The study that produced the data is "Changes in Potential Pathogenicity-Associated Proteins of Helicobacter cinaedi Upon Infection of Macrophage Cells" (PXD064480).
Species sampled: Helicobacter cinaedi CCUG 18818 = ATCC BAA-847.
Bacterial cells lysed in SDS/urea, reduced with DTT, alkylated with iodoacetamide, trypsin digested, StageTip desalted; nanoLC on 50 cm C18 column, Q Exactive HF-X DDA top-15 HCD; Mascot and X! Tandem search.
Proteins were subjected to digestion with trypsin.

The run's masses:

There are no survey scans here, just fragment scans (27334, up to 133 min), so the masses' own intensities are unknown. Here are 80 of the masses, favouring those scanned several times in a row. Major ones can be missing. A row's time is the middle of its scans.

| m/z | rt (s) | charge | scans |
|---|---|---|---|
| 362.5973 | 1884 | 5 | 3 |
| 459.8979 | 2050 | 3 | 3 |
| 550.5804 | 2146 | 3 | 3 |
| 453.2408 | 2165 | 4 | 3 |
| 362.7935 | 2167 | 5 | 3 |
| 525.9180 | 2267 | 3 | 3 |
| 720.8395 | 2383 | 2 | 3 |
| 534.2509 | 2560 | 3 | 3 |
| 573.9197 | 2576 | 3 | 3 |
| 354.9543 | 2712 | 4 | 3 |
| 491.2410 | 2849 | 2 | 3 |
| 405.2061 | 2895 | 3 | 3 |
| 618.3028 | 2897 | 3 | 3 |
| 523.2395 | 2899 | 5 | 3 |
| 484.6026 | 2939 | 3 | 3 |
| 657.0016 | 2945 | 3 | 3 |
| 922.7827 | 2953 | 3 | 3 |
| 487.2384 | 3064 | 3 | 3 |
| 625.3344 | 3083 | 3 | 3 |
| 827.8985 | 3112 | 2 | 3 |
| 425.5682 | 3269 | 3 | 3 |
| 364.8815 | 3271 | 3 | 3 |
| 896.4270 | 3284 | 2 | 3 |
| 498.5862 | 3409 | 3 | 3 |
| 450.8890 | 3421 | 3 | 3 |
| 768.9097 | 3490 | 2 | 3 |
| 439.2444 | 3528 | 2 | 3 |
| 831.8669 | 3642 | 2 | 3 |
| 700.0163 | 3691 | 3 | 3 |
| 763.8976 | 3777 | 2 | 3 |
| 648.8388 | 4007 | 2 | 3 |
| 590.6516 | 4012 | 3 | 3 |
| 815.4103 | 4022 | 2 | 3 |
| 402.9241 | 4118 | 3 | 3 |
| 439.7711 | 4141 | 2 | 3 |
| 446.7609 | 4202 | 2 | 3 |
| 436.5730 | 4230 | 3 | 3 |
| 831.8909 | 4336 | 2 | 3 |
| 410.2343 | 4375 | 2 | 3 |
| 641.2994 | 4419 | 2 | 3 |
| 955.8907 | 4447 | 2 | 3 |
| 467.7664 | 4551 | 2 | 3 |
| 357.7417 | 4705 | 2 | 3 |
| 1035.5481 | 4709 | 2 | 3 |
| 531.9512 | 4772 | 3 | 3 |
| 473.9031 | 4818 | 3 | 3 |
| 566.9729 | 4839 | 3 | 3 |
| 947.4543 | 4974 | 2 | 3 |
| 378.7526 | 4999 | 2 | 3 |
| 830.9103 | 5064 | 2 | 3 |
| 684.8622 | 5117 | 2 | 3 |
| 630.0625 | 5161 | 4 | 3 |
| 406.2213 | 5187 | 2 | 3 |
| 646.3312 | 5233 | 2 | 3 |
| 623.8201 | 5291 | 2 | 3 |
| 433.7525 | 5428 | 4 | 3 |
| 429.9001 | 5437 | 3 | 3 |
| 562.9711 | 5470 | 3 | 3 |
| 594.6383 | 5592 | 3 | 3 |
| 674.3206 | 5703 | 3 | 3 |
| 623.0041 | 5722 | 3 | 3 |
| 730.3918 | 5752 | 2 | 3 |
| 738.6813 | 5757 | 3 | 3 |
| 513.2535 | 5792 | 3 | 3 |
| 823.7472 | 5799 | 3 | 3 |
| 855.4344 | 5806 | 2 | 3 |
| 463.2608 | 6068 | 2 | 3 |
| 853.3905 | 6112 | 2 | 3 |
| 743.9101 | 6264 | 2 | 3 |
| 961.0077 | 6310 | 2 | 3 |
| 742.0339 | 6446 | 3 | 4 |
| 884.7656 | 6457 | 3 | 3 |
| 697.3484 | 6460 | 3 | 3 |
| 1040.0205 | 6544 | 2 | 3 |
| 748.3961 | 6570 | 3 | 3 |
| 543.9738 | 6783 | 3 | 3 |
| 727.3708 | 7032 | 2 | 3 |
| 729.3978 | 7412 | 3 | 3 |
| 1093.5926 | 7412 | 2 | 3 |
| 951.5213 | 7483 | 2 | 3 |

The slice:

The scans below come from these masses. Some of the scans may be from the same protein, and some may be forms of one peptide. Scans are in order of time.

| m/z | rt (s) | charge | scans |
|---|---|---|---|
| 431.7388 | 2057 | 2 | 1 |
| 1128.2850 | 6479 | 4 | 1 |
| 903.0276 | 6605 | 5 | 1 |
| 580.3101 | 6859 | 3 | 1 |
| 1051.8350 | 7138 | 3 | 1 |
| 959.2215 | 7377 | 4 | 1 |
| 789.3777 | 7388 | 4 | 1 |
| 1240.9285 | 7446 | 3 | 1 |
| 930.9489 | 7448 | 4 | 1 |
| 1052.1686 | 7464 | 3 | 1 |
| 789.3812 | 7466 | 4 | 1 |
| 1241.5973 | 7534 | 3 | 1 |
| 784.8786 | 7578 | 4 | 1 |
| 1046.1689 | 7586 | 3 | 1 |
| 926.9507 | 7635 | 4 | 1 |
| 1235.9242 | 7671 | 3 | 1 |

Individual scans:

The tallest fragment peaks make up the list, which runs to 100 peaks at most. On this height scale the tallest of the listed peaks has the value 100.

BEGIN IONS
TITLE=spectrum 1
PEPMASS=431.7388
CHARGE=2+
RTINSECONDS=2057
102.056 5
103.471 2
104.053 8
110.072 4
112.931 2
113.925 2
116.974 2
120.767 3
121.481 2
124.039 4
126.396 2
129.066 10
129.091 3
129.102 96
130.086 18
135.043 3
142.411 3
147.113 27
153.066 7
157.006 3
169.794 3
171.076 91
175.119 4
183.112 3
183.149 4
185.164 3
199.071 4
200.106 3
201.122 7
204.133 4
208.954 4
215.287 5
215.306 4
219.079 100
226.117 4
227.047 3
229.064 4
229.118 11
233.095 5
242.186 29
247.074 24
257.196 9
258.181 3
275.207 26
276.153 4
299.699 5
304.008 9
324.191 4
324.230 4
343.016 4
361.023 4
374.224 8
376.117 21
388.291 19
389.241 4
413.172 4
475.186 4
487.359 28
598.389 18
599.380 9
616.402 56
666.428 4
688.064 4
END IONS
Possible peptides: {"DMEVLKK": 0.99}
Interpreted peaks: 147.113 is y1, 275.207 is y2, 388.291 is y3, 487.359 is y4, 616.402 is y5, 374.224 is y6²⁺, 247.074 is b2, 376.117 is b3, 475.186 is b4, 129.102 is y1-H2O, 130.086 is y1-NH3, 257.196 is y2-H2O, 258.181 is y2-NH3, 598.389 is y5-H2O, 599.380 is y5-NH3, 299.699 is y5-H2O²⁺, 229.064 is b2-H2O, 219.079 is a2, 201.122 is internal EV-CO, 229.118 is internal EV, 242.186 is internal LK, 102.056 is immonium E, 104.053 is immonium M

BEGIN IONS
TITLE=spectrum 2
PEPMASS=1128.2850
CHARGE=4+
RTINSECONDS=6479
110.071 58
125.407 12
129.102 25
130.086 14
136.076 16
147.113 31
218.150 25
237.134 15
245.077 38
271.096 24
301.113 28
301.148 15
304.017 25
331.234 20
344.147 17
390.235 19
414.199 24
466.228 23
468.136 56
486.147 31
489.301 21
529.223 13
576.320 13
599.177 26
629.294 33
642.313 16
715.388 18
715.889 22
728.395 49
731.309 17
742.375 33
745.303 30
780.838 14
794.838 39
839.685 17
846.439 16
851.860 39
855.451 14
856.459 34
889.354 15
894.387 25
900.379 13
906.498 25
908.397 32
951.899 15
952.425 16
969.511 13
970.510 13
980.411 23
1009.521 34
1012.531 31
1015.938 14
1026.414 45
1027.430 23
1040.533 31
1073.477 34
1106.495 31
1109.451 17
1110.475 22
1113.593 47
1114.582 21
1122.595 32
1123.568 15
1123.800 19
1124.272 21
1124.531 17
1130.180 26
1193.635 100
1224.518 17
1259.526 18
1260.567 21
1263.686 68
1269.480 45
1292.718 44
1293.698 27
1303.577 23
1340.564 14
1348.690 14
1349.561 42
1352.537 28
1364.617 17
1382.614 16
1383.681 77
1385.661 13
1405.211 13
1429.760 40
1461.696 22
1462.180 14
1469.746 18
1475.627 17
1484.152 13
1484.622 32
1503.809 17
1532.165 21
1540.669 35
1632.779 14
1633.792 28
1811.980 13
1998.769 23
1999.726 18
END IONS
Possible peptides: {"KGDYQHC(cam)HPNDHVNLSQSTNDSYPTAIHVALYDELSALAK selected as M+1": 0.99}
Interpreted peaks: 147.113 is y1, 218.150 is y2, 331.234 is y3, 489.301 is y5, 846.439 is y8, 1009.521 is y9, 1122.595 is y10, 1193.635 is y11, 1292.718 is y12, 1429.760 is y13, 715.388 is y13²⁺, 1811.980 is y17, 906.498 is y17²⁺, 301.148 is b3, 889.354 is b7, 1026.414 is b8, 1352.537 is b11, 745.303 is b12²⁺, 794.838 is b13²⁺, 851.860 is b14²⁺, 908.397 is b15²⁺, 951.899 is b16²⁺, 1015.938 is b17²⁺, 1224.518 is b21²⁺, 1349.561 is b23²⁺, 1484.152 is b26²⁺, 1540.669 is b27²⁺, 129.102 is y1-H2O, 130.086 is y1-NH3, 1259.526 is b22-NH3²⁺, 1340.564 is b23-H2O²⁺, 1475.627 is b26-NH3²⁺, 1532.165 is b27-NH3²⁺, 110.071 is immonium H, 136.076 is immonium Y, 715.889 is y13²⁺ M+1

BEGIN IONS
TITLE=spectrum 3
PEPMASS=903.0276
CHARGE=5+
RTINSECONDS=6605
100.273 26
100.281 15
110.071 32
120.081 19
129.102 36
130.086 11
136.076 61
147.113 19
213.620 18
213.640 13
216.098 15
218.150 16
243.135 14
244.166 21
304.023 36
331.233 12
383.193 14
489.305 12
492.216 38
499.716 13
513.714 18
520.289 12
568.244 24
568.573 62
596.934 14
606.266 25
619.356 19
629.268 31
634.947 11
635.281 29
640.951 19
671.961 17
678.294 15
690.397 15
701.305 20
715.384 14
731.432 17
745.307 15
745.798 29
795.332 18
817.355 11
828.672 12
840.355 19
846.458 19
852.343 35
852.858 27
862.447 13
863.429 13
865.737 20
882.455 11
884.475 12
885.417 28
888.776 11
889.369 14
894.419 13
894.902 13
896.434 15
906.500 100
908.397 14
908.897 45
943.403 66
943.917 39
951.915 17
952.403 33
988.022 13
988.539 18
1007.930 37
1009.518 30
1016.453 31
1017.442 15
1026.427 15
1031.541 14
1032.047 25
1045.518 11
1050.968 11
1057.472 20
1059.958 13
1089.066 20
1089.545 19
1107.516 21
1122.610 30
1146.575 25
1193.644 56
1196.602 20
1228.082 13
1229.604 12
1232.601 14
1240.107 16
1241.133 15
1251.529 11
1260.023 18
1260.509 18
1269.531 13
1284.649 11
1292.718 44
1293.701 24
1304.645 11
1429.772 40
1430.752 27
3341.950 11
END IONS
Possible peptides: {"KGDYQHC(cam)HPN(deam)DHVNLSQSTNDSYPTAIHVALYDELSALAK selected as M+1": 0.85, "KGDYQHC(cam)HPNDHVN(deam)LSQSTNDSYPTAIHVALYDELSALAK selected as M+1": 0.05}
Interpreted peaks, taking the likeliest candidate: 147.113 is y1, 218.150 is y2, 331.233 is y3, 489.305 is y5, 731.432 is y7, 846.458 is y8, 1009.518 is y9, 1122.610 is y10, 1193.644 is y11, 1292.718 is y12, 1429.772 is y13, 715.384 is y13²⁺, 906.500 is y17²⁺, 988.022 is y18²⁺, 1031.541 is y19²⁺, 1089.066 is y20²⁺, 1196.602 is y22²⁺, 1240.107 is y23²⁺, 889.369 is b7, 1026.427 is b8, 513.714 is b8²⁺, 745.798 is b12²⁺, 795.332 is b13²⁺, 852.343 is b14²⁺, 568.573 is b14³⁺, 908.897 is b15²⁺, 606.266 is b15³⁺, 952.403 is b16²⁺, 635.281 is b16³⁺, 1016.453 is b17²⁺, 1059.958 is b18²⁺, 129.102 is y1-H2O, 130.086 is y1-NH3, 943.403 is b16-H2O²⁺, 1007.930 is b17-NH3²⁺, 1050.968 is b18-H2O²⁺, 1260.023 is b22-NH3²⁺, 216.098 is internal SQ, 243.135 is internal EL, 520.289 is internal PTAIH, 619.356 is internal PTAIHV, 110.071 is immonium H, 136.076 is immonium Y, 1032.047 is y19²⁺ M+1

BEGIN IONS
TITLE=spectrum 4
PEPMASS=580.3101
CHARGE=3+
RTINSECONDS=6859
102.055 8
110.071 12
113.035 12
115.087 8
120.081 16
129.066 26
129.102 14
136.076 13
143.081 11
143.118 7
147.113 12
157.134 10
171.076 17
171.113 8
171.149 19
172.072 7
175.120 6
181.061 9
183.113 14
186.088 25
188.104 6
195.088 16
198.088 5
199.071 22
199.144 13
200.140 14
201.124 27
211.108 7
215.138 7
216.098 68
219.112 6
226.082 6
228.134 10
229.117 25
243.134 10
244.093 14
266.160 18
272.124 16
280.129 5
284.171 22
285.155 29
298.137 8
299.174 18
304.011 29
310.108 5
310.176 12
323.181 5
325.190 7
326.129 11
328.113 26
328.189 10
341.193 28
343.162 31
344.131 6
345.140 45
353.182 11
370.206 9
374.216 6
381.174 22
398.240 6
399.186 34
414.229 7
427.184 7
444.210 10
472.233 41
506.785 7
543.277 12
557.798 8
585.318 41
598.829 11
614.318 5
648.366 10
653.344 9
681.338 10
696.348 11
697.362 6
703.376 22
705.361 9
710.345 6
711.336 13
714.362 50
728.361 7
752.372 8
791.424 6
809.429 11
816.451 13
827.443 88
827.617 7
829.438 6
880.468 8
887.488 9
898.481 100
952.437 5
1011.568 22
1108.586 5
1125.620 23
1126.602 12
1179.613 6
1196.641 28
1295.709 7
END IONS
Possible peptides: {"TNEVVANLALEIMGHK": 0.99}
Interpreted peaks: 147.113 is y1, 284.171 is y2, 341.193 is y3, 472.233 is y4, 585.318 is y5, 714.362 is y6, 827.443 is y7, 414.229 is y7²⁺, 898.481 is y8, 1011.568 is y9, 1125.620 is y10, 1196.641 is y11, 598.829 is y11²⁺, 1295.709 is y12, 648.366 is y12²⁺, 216.098 is b2, 345.140 is b3, 444.210 is b4, 543.277 is b5, 614.318 is b6, 728.361 is b7, 129.102 is y1-H2O, 266.160 is y2-H2O, 323.181 is y3-H2O, 696.348 is y6-H2O, 809.429 is y7-H2O, 880.468 is y8-H2O, 1108.586 is y10-NH3, 1179.613 is y11-NH3, 198.088 is b2-H2O, 199.071 is b2-NH3, 328.113 is b3-NH3, 427.184 is b4-NH3, 710.345 is b7-H2O, 711.336 is b7-NH3, 188.104 is a2, 143.118 is internal VA-CO, 171.113 is internal VA, 171.149 is internal VV-CO, 186.088 is internal AN, 195.088 is internal GH, 199.144 is internal VV, 200.140 is internal NL-CO, 201.124 is internal EV-CO, 211.108 is internal EV-H2O, 215.138 is internal LE-CO, 226.082 is internal NE-H2O, 228.134 is internal NL, 229.117 is internal EV, 243.134 is internal LE, 244.093 is internal NE, 285.155 is internal VAN, 299.174 is internal ANL, 310.176 is internal EVV-H2O, 326.129 is internal MGH, 328.189 is internal EVV, 343.162 is internal NEV, 370.206 is internal ANLA, 398.240 is internal VANL, 102.055 is immonium E, 110.071 is immonium H

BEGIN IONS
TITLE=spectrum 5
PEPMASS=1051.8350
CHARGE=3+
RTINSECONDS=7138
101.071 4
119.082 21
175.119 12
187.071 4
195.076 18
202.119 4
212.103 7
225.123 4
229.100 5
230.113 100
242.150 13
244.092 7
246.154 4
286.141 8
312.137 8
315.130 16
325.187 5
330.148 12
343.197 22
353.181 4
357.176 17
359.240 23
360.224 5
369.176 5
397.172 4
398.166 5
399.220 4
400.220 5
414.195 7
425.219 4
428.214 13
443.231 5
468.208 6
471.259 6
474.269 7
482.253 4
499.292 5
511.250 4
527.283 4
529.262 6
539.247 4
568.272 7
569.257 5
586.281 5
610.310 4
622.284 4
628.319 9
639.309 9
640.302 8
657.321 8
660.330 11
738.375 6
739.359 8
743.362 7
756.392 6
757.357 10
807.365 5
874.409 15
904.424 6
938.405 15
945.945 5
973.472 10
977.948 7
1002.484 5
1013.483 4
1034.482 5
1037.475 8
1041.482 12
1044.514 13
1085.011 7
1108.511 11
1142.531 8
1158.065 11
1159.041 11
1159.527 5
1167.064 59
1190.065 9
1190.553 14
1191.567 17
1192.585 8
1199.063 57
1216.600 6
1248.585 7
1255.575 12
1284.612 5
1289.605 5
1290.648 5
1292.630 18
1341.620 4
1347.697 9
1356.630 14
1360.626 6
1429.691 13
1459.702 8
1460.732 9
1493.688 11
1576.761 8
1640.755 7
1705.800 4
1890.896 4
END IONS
Possible peptides: {"TQLQDAVPMTLGQEFHTFAVMM(ox)GEDIAR selected as M+1": 0.98}
Interpreted peaks: 175.119 is y1, 246.154 is y2, 359.240 is y3, 474.269 is y4, 660.330 is y6, 807.365 is y7, 938.405 is y8, 1037.475 is y9, 1108.511 is y10, 1255.575 is y11, 1356.630 is y12, 1493.688 is y13, 1640.755 is y14, 977.948 is y17²⁺, 1034.482 is y18²⁺, 1085.011 is y19²⁺, 1199.063 is y21²⁺, 1248.585 is y22²⁺, 1341.620 is y24²⁺, 230.113 is b2, 343.197 is b3, 471.259 is b4, 586.281 is b5, 657.321 is b6, 756.392 is b7, 743.362 is y7-CH4SO, 874.409 is y8-CH4SO, 973.472 is y9-CH4SO, 1044.514 is y10-CH4SO, 1292.630 is y12-CH4SO, 1429.691 is y13-CH4SO, 1576.761 is y14-CH4SO, 1705.800 is y15-CH4SO, 945.945 is y17-CH4SO²⁺, 1002.484 is y18-CH4SO²⁺, 1190.553 is y21-NH3²⁺, 212.103 is b2-H2O, 325.187 is b3-H2O, 568.272 is b5-H2O, 569.257 is b5-NH3, 639.309 is b6-H2O, 738.375 is b7-H2O, 739.359 is b7-NH3, 202.119 is a2, 187.071 is internal DA, 229.100 is internal PM, 242.150 is internal QL, 244.092 is internal QD, 286.141 is internal DAV, 312.137 is internal PMT-H2O, 315.130 is internal QDA, 330.148 is internal PMT, 357.176 is internal LQD, 400.220 is internal TLGQ, 414.195 is internal QDAV, 428.214 is internal LQDA, 443.231 is internal PMTL, 101.071 is immonium Q

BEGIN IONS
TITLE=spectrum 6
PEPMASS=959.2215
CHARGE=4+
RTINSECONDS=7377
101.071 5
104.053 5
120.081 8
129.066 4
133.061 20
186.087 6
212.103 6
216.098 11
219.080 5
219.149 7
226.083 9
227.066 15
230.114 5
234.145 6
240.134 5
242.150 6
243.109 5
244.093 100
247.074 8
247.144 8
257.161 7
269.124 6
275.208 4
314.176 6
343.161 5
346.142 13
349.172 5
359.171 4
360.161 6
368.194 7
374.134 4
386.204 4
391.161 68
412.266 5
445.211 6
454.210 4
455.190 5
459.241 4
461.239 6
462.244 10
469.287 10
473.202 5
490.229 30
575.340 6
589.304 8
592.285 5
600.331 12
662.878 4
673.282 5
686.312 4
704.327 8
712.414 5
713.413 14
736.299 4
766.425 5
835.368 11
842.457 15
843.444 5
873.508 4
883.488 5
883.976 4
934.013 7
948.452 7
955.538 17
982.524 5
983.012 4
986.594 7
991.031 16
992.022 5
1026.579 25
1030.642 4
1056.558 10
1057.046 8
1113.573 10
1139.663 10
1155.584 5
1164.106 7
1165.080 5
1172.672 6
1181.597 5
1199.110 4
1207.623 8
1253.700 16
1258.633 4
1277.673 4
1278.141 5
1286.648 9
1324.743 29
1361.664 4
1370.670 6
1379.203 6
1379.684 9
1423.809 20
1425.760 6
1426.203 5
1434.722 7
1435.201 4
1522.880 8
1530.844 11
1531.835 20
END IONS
Possible peptides: {"DQFVVDMIQGGAGTSTNMNTNEVVANLALEIMGHKK selected as M+1": 0.95}
Interpreted peaks: 275.208 is y2, 412.266 is y3, 469.287 is y4, 600.331 is y5, 713.413 is y6, 842.457 is y7, 955.538 is y8, 1026.579 is y9, 1139.663 is y10, 1253.700 is y11, 1324.743 is y12, 662.878 is y12²⁺, 1423.809 is y13, 712.414 is y13²⁺, 1522.880 is y14, 883.488 is y16²⁺, 934.013 is y17²⁺, 991.031 is y18²⁺, 1056.558 is y19²⁺, 1113.573 is y20²⁺, 1164.106 is y21²⁺, 1207.623 is y22²⁺, 1286.648 is y24²⁺, 1379.203 is y27²⁺, 244.093 is b2, 391.161 is b3, 490.229 is b4, 589.304 is b5, 704.327 is b6, 835.368 is b7, 948.452 is b8, 982.524 is y18-NH3²⁺, 1155.584 is y21-NH3²⁺, 1199.110 is y22-NH3²⁺, 1278.141 is y24-NH3²⁺, 1370.670 is y27-NH3²⁺, 226.083 is b2-H2O, 227.066 is b2-NH3, 374.134 is b3-NH3, 473.202 is b4-NH3, 686.312 is b6-H2O, 216.098 is a2, 129.066 is internal GA, 186.087 is internal QG, 212.103 is internal AGT-H2O, 219.080 is internal DM-CO, 219.149 is internal FV-CO, 230.114 is internal AGT, 242.150 is internal IQ, 243.109 is internal QGG, 247.074 is internal DM, 247.144 is internal FV, 343.161 is internal NEV, 346.142 is internal VDM, 360.161 is internal DMI, 445.211 is internal VVDM, 461.239 is internal FVVD, 101.071 is immonium Q, 104.053 is immonium M, 120.081 is immonium F

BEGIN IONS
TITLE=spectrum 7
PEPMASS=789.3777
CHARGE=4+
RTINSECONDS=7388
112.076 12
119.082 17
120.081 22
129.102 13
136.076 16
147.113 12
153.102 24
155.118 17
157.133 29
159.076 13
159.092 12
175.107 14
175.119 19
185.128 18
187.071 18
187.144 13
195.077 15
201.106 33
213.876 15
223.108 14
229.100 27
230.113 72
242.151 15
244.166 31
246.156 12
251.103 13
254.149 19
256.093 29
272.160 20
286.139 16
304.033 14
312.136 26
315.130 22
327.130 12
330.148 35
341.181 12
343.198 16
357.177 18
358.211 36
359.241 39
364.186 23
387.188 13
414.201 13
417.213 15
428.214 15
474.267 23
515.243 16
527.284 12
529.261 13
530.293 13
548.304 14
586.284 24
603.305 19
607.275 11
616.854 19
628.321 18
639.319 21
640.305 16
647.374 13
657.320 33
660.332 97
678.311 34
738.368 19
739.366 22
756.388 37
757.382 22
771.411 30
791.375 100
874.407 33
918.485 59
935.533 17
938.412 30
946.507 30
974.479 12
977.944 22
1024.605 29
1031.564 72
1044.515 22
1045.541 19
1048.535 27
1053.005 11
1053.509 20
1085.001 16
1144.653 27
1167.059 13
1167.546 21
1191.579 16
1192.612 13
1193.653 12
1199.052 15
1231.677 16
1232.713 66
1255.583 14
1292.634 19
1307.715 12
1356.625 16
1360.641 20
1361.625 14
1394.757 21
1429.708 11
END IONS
Possible peptides: {"TQLQDAVPMTLGQEFHTFAVM(ox)MGEDIAR selected as M+2": 0.98}
Interpreted peaks: 175.119 is y1, 246.156 is y2, 359.241 is y3, 474.267 is y4, 603.305 is y5, 660.332 is y6, 791.375 is y7, 938.412 is y8, 1255.583 is y11, 1356.625 is y12, 977.944 is y17²⁺, 1085.001 is y19²⁺, 1199.052 is y21²⁺, 230.113 is b2, 343.198 is b3, 586.284 is b5, 657.320 is b6, 756.388 is b7, 387.188 is y7-H2O²⁺, 874.407 is y8-CH4SO, 1044.515 is y10-CH4SO, 1191.579 is y11-CH4SO, 1292.634 is y12-CH4SO, 1053.005 is y19-CH4SO²⁺, 1167.059 is y21-CH4SO²⁺, 739.366 is b7-NH3, 254.149 is internal TLG-H2O, 272.160 is internal TLG, 286.139 is internal DAV, 312.136 is internal PMT-H2O, 315.130 is internal QDA, 330.148 is internal PMT, 357.177 is internal LQD, 414.201 is internal QDAV, 428.214 is internal LQDA, 120.081 is immonium F, 1053.509 is y19-CH4SO²⁺ M+1

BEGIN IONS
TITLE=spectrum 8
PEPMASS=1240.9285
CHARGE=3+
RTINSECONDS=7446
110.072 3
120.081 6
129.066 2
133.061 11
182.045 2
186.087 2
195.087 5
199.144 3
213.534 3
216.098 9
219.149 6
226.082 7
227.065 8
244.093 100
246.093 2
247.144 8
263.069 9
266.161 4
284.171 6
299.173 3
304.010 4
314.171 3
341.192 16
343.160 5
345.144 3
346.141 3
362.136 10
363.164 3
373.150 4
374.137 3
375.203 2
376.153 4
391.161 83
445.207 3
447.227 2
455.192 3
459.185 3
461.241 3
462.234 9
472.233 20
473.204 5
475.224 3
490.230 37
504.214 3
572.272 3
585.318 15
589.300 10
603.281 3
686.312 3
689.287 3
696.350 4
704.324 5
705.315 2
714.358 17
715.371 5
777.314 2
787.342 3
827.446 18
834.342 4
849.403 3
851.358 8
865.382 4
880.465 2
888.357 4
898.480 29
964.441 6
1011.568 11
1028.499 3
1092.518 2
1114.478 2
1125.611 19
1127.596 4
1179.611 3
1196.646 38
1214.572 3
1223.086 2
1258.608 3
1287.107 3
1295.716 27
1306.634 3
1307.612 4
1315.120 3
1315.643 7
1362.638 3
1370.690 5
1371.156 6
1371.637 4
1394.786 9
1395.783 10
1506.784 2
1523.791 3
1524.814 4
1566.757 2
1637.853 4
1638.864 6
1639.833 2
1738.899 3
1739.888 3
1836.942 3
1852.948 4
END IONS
Compared with scan 4, this peptide measures about 1981.86 Da heavier. Shared peaks include that scan's y5, y6, y7, y8, y9, y10, y11 and y12.
Possible peptides: {"DQFVVDM(ox)IQGGAGTSTNMNTNEVVANLALEIMGHK": 0.99}
Interpreted peaks: 284.171 is y2, 341.192 is y3, 472.233 is y4, 585.318 is y5, 714.358 is y6, 827.446 is y7, 898.480 is y8, 1011.568 is y9, 1125.611 is y10, 1196.646 is y11, 1295.716 is y12, 1394.786 is y13, 1637.853 is y15, 1738.899 is y16, 1852.948 is y17, 1315.120 is y26²⁺, 1566.757 is y30²⁺, 244.093 is b2, 391.161 is b3, 490.230 is b4, 589.300 is b5, 704.324 is b6, 851.358 is b7, 964.441 is b8, 1092.518 is b9, 266.161 is y2-H2O, 696.350 is y6-H2O, 880.465 is y8-H2O, 1179.611 is y11-NH3, 1506.784 is y14-NH3, 1306.634 is y26-NH3²⁺, 226.082 is b2-H2O, 227.065 is b2-NH3, 373.150 is b3-H2O, 374.137 is b3-NH3, 473.204 is b4-NH3, 572.272 is b5-NH3, 686.312 is b6-H2O, 834.342 is b7-NH3, 1028.499 is b9-CH4SO, 216.098 is a2, 363.164 is a3, 462.234 is a4, 129.066 is internal GA, 186.087 is internal QG, 195.087 is internal GH, 199.144 is internal VV, 219.149 is internal FV-CO, 246.093 is internal NM, 247.144 is internal FV, 263.069 is internal DM(ox), 299.173 is internal IQG, 314.171 is internal VVD, 343.160 is internal NEV, 362.136 is internal VDM(ox), 375.203 is internal QFV, 376.153 is internal DM(ox)I, 459.185 is internal NTNE, 461.241 is internal FVVD, 475.224 is internal VDM(ox)I, 504.214 is internal DM(ox)IQ, 110.072 is immonium H, 120.081 is immonium F, 1395.783 is y13 M+1, 1638.864 is y15 M+1, 1739.888 is y16 M+1

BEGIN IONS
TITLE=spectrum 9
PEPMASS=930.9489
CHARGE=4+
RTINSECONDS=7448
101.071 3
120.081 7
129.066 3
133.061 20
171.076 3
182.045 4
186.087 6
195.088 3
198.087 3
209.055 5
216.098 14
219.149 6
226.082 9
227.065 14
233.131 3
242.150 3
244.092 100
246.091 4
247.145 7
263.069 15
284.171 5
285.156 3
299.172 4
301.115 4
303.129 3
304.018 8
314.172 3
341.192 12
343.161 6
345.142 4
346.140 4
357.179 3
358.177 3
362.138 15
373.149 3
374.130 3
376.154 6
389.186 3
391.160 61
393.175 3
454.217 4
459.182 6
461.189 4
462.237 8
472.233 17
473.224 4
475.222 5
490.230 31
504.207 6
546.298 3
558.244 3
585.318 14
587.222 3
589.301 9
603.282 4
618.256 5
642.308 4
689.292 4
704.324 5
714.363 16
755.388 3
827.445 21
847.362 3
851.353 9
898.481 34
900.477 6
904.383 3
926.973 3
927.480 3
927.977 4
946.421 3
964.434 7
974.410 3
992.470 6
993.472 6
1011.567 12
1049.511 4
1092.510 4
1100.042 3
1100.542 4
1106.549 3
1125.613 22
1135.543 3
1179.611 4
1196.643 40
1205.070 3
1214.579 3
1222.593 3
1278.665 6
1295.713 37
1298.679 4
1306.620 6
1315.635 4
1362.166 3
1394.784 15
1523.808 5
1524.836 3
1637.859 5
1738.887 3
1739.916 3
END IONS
Same neutral mass as scan 8, at another charge and at about the same time. Recurring here: that scan's y8, y9, y10, y11, y12, y13, y15 and y16.
Possible peptides: {"DQFVVDM(ox)IQGGAGTSTNMNTNEVVANLALEIMGHK": 0.99}
Interpreted peaks: 284.171 is y2, 341.192 is y3, 472.233 is y4, 585.318 is y5, 714.363 is y6, 827.445 is y7, 898.481 is y8, 1011.567 is y9, 1125.613 is y10, 1196.643 is y11, 1295.713 is y12, 1394.784 is y13, 1523.808 is y14, 1637.859 is y15, 1738.887 is y16, 926.973 is y17²⁺, 1049.511 is y19²⁺, 1100.042 is y20²⁺, 1222.593 is y23²⁺, 244.092 is b2, 391.160 is b3, 490.230 is b4, 589.301 is b5, 704.324 is b6, 851.353 is b7, 964.434 is b8, 1092.510 is b9, 1179.611 is y11-NH3, 1278.665 is y12-NH3, 1306.620 is y26-NH3²⁺, 226.082 is b2-H2O, 227.065 is b2-NH3, 373.149 is b3-H2O, 374.130 is b3-NH3, 946.421 is b8-H2O, 216.098 is a2, 462.237 is a4, 129.066 is internal GA, 186.087 is internal QG, 195.088 is internal GH, 219.149 is internal FV-CO, 242.150 is internal IQ, 246.091 is internal NM, 247.145 is internal FV, 263.069 is internal DM(ox), 285.156 is internal VAN, 299.172 is internal IQG, 303.129 is internal STN, 314.172 is internal VVD, 343.161 is internal NEV, 345.142 is internal TNE, 362.138 is internal VDM(ox), 376.154 is internal DM(ox)I, 389.186 is internal M(ox)IQ, 459.182 is internal NTNE, 475.222 is internal VDM(ox)I, 101.071 is immonium Q, 120.081 is immonium F, 927.480 is y17²⁺ M+1, 927.977 is y17²⁺ M+2, 1100.542 is y20²⁺ M+1

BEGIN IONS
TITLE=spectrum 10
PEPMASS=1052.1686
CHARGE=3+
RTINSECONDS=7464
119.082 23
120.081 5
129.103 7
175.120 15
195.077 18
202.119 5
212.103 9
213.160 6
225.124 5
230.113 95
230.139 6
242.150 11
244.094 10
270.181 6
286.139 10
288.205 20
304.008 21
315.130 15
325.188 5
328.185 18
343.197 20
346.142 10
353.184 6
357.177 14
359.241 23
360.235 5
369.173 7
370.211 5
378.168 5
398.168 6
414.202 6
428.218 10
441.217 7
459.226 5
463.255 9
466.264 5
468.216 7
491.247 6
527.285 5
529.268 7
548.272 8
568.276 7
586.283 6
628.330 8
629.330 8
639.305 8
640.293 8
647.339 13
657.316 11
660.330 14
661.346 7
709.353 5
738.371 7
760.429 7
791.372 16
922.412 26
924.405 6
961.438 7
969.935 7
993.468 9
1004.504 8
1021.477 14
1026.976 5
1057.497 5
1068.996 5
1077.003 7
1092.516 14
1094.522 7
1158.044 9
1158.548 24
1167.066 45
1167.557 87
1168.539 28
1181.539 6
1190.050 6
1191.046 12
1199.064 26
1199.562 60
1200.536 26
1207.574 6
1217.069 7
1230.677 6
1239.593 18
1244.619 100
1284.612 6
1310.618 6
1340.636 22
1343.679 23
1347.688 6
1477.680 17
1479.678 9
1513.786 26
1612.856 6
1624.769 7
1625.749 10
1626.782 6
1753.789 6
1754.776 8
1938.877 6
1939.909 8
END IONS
Possible peptides: {"TQLQDAVPM(ox)TLGQEFHTFAVMMGEDIAR selected as M+2": 0.99}
Interpreted peaks: 175.120 is y1, 359.241 is y3, 660.330 is y6, 791.372 is y7, 922.412 is y8, 1021.477 is y9, 1092.516 is y10, 1239.593 is y11, 1340.636 is y12, 1477.680 is y13, 1624.769 is y14, 1753.789 is y15, 1938.877 is y17, 969.935 is y17²⁺, 1077.003 is y19²⁺, 1199.064 is y21²⁺, 230.113 is b2, 343.197 is b3, 586.283 is b5, 657.316 is b6, 961.438 is y17-NH3²⁺, 1190.050 is y21-H2O²⁺, 212.103 is b2-H2O, 325.188 is b3-H2O, 568.276 is b5-H2O, 639.305 is b6-H2O, 640.293 is b6-NH3, 738.371 is b7-H2O, 1057.497 is b19-H2O²⁺, 202.119 is a2, 286.139 is internal DAV, 315.130 is internal QDA, 346.142 is internal PM(ox)T, 357.177 is internal LQD, 370.211 is internal QLQ, 459.226 is internal PM(ox)TL, 120.081 is immonium F, 1199.562 is y21²⁺ M+1

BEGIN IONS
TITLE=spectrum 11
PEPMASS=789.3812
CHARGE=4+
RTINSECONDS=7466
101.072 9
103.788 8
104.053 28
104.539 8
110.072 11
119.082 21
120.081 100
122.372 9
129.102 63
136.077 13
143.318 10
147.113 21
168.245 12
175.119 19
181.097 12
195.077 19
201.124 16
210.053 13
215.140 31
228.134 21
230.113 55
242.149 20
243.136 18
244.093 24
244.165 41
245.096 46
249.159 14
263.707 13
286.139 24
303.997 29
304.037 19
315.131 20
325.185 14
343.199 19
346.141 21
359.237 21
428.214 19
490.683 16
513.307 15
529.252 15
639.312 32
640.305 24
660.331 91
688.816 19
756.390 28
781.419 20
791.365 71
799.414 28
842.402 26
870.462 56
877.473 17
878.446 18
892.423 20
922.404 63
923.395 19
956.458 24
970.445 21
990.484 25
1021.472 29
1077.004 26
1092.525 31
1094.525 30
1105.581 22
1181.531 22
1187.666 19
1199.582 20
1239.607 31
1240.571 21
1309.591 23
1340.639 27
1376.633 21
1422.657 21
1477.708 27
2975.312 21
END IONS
Possible peptides: {"TQLQDAVPM(ox)TLGQEFHTFAVMMGEDIAR selected as M+2": 0.98}
Interpreted peaks: 175.119 is y1, 359.237 is y3, 660.331 is y6, 791.365 is y7, 922.404 is y8, 1021.472 is y9, 1092.525 is y10, 1239.607 is y11, 1340.639 is y12, 1477.708 is y13, 1077.004 is y19²⁺, 230.113 is b2, 343.199 is b3, 756.390 is b7, 325.185 is b3-H2O, 639.312 is b6-H2O, 640.305 is b6-NH3, 286.139 is internal DAV, 315.131 is internal QDA, 346.141 is internal PM(ox)T, 428.214 is internal LQDA, 101.072 is immonium Q, 104.053 is immonium M, 110.072 is immonium H, 120.081 is immonium F

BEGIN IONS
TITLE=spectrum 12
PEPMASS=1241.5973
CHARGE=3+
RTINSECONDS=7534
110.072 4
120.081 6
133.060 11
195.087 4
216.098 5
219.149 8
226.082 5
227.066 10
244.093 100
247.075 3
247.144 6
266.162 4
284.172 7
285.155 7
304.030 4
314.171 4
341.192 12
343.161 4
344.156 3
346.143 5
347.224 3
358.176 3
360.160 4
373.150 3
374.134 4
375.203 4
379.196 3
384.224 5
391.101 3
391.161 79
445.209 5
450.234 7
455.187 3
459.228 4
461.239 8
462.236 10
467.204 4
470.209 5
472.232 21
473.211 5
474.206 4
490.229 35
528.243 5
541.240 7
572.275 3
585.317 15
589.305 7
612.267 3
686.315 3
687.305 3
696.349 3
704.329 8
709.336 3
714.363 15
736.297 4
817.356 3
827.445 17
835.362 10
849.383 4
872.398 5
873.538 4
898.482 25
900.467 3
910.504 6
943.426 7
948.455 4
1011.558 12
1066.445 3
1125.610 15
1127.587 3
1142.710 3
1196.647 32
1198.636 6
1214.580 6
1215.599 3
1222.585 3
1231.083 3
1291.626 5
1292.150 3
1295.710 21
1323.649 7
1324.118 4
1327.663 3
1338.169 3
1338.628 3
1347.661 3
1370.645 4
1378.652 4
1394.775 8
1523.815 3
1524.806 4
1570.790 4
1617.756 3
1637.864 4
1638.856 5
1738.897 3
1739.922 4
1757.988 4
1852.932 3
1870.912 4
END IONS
Possible peptides: {"DQFVVDMIQGGAGTSTNM(ox)NTNEVVANLALEIMGHK selected as M+2": 0.75, "DQFVVDMIQGGAGTSTN(deam)M(ox)NTNEVVANLALEIMGHK selected as M+1": 0.15, "DQFVVDMIQGGAGTSTNM(ox)N(deam)TNEVVANLALEIMGHK selected as M+1": 0.05}
A deamidated peptide is hard to tell from a heavier isotope of the unmodified one.
Interpreted peaks, taking the likeliest candidate: 284.172 is y2, 341.192 is y3, 472.232 is y4, 585.317 is y5, 714.363 is y6, 827.445 is y7, 898.482 is y8, 1011.558 is y9, 1125.610 is y10, 1196.647 is y11, 1295.710 is y12, 1394.775 is y13, 1523.815 is y14, 1637.864 is y15, 1738.897 is y16, 1852.932 is y17, 244.093 is b2, 391.161 is b3, 490.229 is b4, 589.305 is b5, 704.329 is b6, 835.362 is b7, 948.455 is b8, 266.162 is y2-H2O, 696.349 is y6-H2O, 1378.652 is y27-NH3²⁺, 226.082 is b2-H2O, 227.066 is b2-NH3, 373.150 is b3-H2O, 374.134 is b3-NH3, 473.211 is b4-NH3, 572.275 is b5-NH3, 686.315 is b6-H2O, 687.305 is b6-NH3, 817.356 is b7-H2O, 216.098 is a2, 462.236 is a4, 195.087 is internal GH, 219.149 is internal FV-CO, 247.075 is internal DM, 247.144 is internal FV, 285.155 is internal VAN, 314.171 is internal VVD, 343.161 is internal NEV, 346.143 is internal VDM, 360.160 is internal DMI, 375.203 is internal QFV, 384.224 is internal VVAN, 445.209 is internal VVDM, 459.228 is internal VDMI, 461.239 is internal FVVD, 110.072 is immonium H, 120.081 is immonium F, 1524.806 is y14 M+1, 1638.856 is y15 M+1

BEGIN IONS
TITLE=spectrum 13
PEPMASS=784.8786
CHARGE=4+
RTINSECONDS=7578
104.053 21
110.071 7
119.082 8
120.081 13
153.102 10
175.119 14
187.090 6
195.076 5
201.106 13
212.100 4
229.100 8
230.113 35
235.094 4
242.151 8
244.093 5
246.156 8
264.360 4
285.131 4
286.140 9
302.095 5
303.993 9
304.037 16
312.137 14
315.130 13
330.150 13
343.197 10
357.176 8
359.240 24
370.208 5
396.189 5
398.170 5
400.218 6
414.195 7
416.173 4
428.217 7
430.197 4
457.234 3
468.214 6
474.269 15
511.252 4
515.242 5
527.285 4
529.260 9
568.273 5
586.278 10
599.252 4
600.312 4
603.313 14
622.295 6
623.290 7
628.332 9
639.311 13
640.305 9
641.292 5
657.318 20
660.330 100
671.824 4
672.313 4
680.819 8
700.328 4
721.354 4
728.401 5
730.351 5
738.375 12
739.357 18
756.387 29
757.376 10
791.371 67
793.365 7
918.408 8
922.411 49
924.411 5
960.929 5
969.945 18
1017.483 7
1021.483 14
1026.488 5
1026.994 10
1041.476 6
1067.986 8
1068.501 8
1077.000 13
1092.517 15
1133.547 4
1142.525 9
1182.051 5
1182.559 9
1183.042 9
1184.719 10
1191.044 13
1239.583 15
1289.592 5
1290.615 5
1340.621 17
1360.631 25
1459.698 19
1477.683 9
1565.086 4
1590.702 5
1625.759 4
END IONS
Possible peptides: {"TQLQDAVPMTLGQEFHTFAVMMGEDIAR": 0.99}
Interpreted peaks: 175.119 is y1, 246.156 is y2, 359.240 is y3, 474.269 is y4, 603.313 is y5, 660.330 is y6, 791.371 is y7, 396.189 is y7²⁺, 922.411 is y8, 1021.483 is y9, 1092.517 is y10, 1239.583 is y11, 1340.621 is y12, 1477.683 is y13, 739.357 is y13²⁺, 969.945 is y17²⁺, 1026.488 is y18²⁺, 1077.000 is y19²⁺, 1142.525 is y20²⁺, 1191.044 is y21²⁺, 230.113 is b2, 343.197 is b3, 586.278 is b5, 657.318 is b6, 756.387 is b7, 730.351 is y13-H2O²⁺, 1017.483 is y18-H2O²⁺, 1182.051 is y21-H2O²⁺, 212.100 is b2-H2O, 568.273 is b5-H2O, 639.311 is b6-H2O, 738.375 is b7-H2O, 1068.501 is b10-NH3, 201.106 is internal PM-CO, 229.100 is internal PM, 242.151 is internal QL, 244.093 is internal QD, 286.140 is internal DAV, 302.095 is internal GED, 312.137 is internal PMT-H2O, 315.130 is internal QDA, 330.150 is internal PMT, 357.176 is internal LQD, 370.208 is internal QLQ, 400.218 is internal TLGQ, 414.195 is internal QDAV, 428.217 is internal LQDA, 104.053 is immonium M, 110.071 is immonium H, 120.081 is immonium F, 1026.994 is y18²⁺ M+1, 1182.559 is y21-H2O²⁺ M+1

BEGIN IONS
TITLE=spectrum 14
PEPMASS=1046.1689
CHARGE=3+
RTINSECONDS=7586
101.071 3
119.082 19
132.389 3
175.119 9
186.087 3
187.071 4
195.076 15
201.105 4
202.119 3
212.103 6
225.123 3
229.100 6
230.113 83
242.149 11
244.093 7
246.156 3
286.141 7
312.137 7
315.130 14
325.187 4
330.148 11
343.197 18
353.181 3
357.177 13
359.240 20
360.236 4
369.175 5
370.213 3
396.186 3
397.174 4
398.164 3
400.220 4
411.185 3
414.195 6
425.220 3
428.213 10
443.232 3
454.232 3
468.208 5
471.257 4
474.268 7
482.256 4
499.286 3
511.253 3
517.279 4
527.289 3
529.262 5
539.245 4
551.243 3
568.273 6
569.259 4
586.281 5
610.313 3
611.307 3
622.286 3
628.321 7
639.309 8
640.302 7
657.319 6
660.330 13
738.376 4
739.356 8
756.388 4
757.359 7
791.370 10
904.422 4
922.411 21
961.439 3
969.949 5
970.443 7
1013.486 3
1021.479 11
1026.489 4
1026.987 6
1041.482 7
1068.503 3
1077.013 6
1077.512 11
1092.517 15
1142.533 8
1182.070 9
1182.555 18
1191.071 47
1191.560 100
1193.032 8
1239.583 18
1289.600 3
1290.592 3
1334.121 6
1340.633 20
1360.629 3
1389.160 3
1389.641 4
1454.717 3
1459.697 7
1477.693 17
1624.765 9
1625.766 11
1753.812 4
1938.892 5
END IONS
The same neutral mass as scan 13, at another charge and at about the same time. Shared peaks include that scan's y12, y13, y13²⁺, y17²⁺, y18²⁺, y19²⁺, y20²⁺ and y21²⁺.
Possible peptides: {"TQLQDAVPMTLGQEFHTFAVMMGEDIAR": 0.99}
Interpreted peaks: 175.119 is y1, 246.156 is y2, 359.240 is y3, 474.268 is y4, 660.330 is y6, 791.370 is y7, 396.186 is y7²⁺, 922.411 is y8, 1021.479 is y9, 1092.517 is y10, 1239.583 is y11, 1340.633 is y12, 1477.693 is y13, 739.356 is y13²⁺, 1624.765 is y14, 1753.812 is y15, 1938.892 is y17, 969.949 is y17²⁺, 1026.489 is y18²⁺, 1077.013 is y19²⁺, 1142.533 is y20²⁺, 1191.071 is y21²⁺, 230.113 is b2, 343.197 is b3, 471.257 is b4, 586.281 is b5, 657.319 is b6, 756.388 is b7, 1389.641 is b25²⁺, 1459.697 is y13-H2O, 961.439 is y17-NH3²⁺, 1182.555 is y21-NH3²⁺, 212.103 is b2-H2O, 325.187 is b3-H2O, 454.232 is b4-NH3, 568.273 is b5-H2O, 569.259 is b5-NH3, 639.309 is b6-H2O, 738.376 is b7-H2O, 1068.503 is b10-NH3, 202.119 is a2, 186.087 is internal GQ, 187.071 is internal DA, 201.105 is internal PM-CO, 229.100 is internal PM, 242.149 is internal QL, 244.093 is internal QD, 286.141 is internal DAV, 312.137 is internal PMT-H2O, 315.130 is internal QDA, 330.148 is internal PMT, 357.177 is internal LQD, 400.220 is internal TLGQ, 414.195 is internal QDAV, 428.213 is internal LQDA, 443.232 is internal PMTL, 101.071 is immonium Q, 970.443 is y17²⁺ M+1, 1026.987 is y18²⁺ M+1, 1077.512 is y19²⁺ M+1, 1625.766 is y14 M+1

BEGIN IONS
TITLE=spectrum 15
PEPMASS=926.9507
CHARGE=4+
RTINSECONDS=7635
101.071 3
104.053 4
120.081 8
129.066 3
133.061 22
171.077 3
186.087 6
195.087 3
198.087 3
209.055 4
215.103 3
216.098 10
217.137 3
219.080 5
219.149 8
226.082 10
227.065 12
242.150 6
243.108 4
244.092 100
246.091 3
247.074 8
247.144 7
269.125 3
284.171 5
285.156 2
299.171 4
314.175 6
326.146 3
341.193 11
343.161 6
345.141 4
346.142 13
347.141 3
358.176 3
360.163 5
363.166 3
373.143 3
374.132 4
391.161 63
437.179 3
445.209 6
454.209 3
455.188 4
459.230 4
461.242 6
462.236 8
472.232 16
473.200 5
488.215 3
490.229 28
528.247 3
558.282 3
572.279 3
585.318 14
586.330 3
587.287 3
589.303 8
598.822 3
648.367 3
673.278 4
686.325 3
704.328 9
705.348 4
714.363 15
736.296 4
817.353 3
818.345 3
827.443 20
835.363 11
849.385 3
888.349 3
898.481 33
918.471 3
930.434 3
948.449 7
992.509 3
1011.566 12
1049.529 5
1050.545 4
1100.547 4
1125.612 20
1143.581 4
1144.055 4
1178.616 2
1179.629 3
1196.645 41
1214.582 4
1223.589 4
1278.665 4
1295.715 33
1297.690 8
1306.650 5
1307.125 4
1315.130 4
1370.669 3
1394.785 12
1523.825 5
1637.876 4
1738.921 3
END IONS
Compared with scan 8, this peptide measures about 15.99 Da lighter. The peaks in common include scan 8's y9, y10, y11, y12, y13, y15, y16 and y26²⁺. Moved by the same mass: scan 8's b7 to 835.363, b8 to 948.449.
Possible peptides: {"DQFVVDMIQGGAGTSTNMNTNEVVANLALEIMGHK": 0.99}
Interpreted peaks: 284.171 is y2, 341.193 is y3, 472.232 is y4, 585.318 is y5, 714.363 is y6, 827.443 is y7, 898.481 is y8, 1011.566 is y9, 1125.612 is y10, 1196.645 is y11, 598.822 is y11²⁺, 1295.715 is y12, 648.367 is y12²⁺, 1394.785 is y13, 1523.825 is y14, 1637.876 is y15, 1738.921 is y16, 992.509 is y18²⁺, 1049.529 is y19²⁺, 1143.581 is y21²⁺, 1315.130 is y26²⁺, 244.092 is b2, 391.161 is b3, 490.229 is b4, 589.303 is b5, 704.328 is b6, 835.363 is b7, 948.449 is b8, 1178.616 is y11-H2O, 1179.629 is y11-NH3, 918.471 is y17-NH3²⁺, 1370.669 is y27-NH3²⁺, 226.082 is b2-H2O, 227.065 is b2-NH3, 374.132 is b3-NH3, 473.200 is b4-NH3, 572.279 is b5-NH3, 686.325 is b6-H2O, 817.353 is b7-H2O, 818.345 is b7-NH3, 930.434 is b8-H2O, 216.098 is a2, 363.166 is a3, 462.236 is a4, 129.066 is internal GA, 186.087 is internal QG, 195.087 is internal GH, 215.103 is internal VD, 219.080 is internal DM-CO, 219.149 is internal FV-CO, 242.150 is internal IQ, 243.108 is internal QGG, 246.091 is internal NM, 247.074 is internal DM, 247.144 is internal FV, 285.156 is internal VAN, 299.171 is internal IQG, 343.161 is internal NEV, 345.141 is internal TNE, 346.142 is internal VDM, 347.141 is internal TNM, 445.209 is internal VVDM, 459.230 is internal VDMI, 461.242 is internal FVVD, 488.215 is internal DMIQ, 101.071 is immonium Q, 104.053 is immonium M, 120.081 is immonium F

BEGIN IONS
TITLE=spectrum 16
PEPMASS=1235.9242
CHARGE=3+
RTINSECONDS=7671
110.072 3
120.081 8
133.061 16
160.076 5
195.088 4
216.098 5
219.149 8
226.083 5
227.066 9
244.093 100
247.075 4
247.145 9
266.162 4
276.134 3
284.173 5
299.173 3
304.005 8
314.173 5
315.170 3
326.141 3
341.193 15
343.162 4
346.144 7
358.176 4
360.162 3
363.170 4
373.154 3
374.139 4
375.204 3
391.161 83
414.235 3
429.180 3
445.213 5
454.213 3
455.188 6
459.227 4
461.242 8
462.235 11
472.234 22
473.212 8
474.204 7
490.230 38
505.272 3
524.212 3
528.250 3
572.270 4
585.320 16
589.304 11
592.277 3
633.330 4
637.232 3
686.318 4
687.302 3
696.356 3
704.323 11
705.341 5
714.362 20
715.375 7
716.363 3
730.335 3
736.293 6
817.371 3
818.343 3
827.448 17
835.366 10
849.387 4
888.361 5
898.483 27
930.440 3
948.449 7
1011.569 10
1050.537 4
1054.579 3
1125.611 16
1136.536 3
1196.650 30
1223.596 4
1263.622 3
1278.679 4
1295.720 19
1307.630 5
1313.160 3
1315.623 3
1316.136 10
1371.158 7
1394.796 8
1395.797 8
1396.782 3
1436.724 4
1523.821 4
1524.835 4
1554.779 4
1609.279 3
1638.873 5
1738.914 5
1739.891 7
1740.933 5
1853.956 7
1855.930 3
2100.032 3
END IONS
Compared with scan 15, this peptide measures about 0.98 Da heavier. Shared peaks include that scan's y7, y8, y9, y10, y11, y12, y13 and y14. Moved by the same mass, divided by the ion's charge: that scan's y15 to 1638.873, y16 to 1739.891, y26²⁺ to 1315.623.
Possible peptides: {"DQFVVDMIQGGAGTSTNMNTN(deam)EVVANLALEIMGHK": 0.70, "DQFVVDMIQGGAGTSTNMN(deam)TNEVVANLALEIMGHK": 0.25}
The fragments leave the site open.
Interpreted peaks, taking the likeliest candidate: 284.173 is y2, 341.193 is y3, 472.234 is y4, 585.320 is y5, 714.362 is y6, 827.448 is y7, 898.483 is y8, 1011.569 is y9, 1125.611 is y10, 1196.650 is y11, 1295.720 is y12, 1394.796 is y13, 1523.821 is y14, 1638.873 is y15, 1739.891 is y16, 1853.956 is y17, 1315.623 is y26²⁺, 244.093 is b2, 391.161 is b3, 490.230 is b4, 589.304 is b5, 704.323 is b6, 835.366 is b7, 948.449 is b8, 266.162 is y2-H2O, 696.356 is y6-H2O, 1278.679 is y12-NH3, 1371.158 is y27-NH3²⁺, 226.083 is b2-H2O, 227.066 is b2-NH3, 373.154 is b3-H2O, 374.139 is b3-NH3, 572.270 is b5-NH3, 686.318 is b6-H2O, 687.302 is b6-NH3, 818.343 is b7-NH3, 930.440 is b8-H2O, 216.098 is a2, 363.170 is a3, 462.235 is a4, 195.088 is internal GH, 219.149 is internal FV-CO, 247.075 is internal DM, 247.145 is internal FV, 276.134 is internal QF, 299.173 is internal IQG, 314.173 is internal VVD, 346.144 is internal VDM, 360.162 is internal DMI, 375.204 is internal QFV, 445.213 is internal VVDM, 459.227 is internal VDMI, 461.242 is internal FVVD, 110.072 is immonium H, 120.081 is immonium F, 1316.136 is y26²⁺ M+1, 1395.797 is y13 M+1, 1524.835 is y14 M+1

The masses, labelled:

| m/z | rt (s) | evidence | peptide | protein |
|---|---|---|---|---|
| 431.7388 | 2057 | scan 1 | DMEVLKK | aspA |
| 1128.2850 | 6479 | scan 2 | KGDYQHC(cam)HPNDHVNLSQSTNDSYPTAIHVALYDELSALAK selected as M+1 | aspA |
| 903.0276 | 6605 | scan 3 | KGDYQHC(cam)HPN(deam)DHVNLSQSTNDSYPTAIHVALYDELSALAK selected as M+1 | aspA |
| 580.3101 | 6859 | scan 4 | TNEVVANLALEIMGHK | aspA |
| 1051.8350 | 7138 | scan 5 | TQLQDAVPMTLGQEFHTFAVMM(ox)GEDIAR selected as M+1 | aspA |
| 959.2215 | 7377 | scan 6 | DQFVVDMIQGGAGTSTNMNTNEVVANLALEIMGHKK selected as M+1 | aspA |
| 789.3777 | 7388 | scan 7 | TQLQDAVPMTLGQEFHTFAVM(ox)MGEDIAR selected as M+2 | aspA |
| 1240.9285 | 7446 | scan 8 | DQFVVDM(ox)IQGGAGTSTNMNTNEVVANLALEIMGHK | aspA |
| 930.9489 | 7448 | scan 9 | DQFVVDM(ox)IQGGAGTSTNMNTNEVVANLALEIMGHK | aspA |
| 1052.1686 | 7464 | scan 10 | TQLQDAVPM(ox)TLGQEFHTFAVMMGEDIAR selected as M+2 | aspA |
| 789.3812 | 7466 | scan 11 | TQLQDAVPM(ox)TLGQEFHTFAVMMGEDIAR selected as M+2 | aspA |
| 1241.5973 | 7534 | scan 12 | DQFVVDMIQGGAGTSTNM(ox)NTNEVVANLALEIMGHK selected as M+2 (uncertain) | aspA |
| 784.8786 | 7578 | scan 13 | TQLQDAVPMTLGQEFHTFAVMMGEDIAR | aspA |
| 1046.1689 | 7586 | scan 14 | TQLQDAVPMTLGQEFHTFAVMMGEDIAR | aspA |
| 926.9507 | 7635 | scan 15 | DQFVVDMIQGGAGTSTNMNTNEVVANLALEIMGHK | aspA |
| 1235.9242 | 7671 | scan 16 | DQFVVDMIQGGAGTSTNMNTN(deam)EVVANLALEIMGHK (site uncertain) | aspA |

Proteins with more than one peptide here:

- Scans 1, 2, 3, 4, 5, 6, 7, 8, 9, 10, 11, 12, 13, 14, 15 and 16: 6 peptides of Aspartate ammonia-lyase (aspA, A0AAI8QH55). These scans cover residues 88-169 and 187-214 of its 479 residues.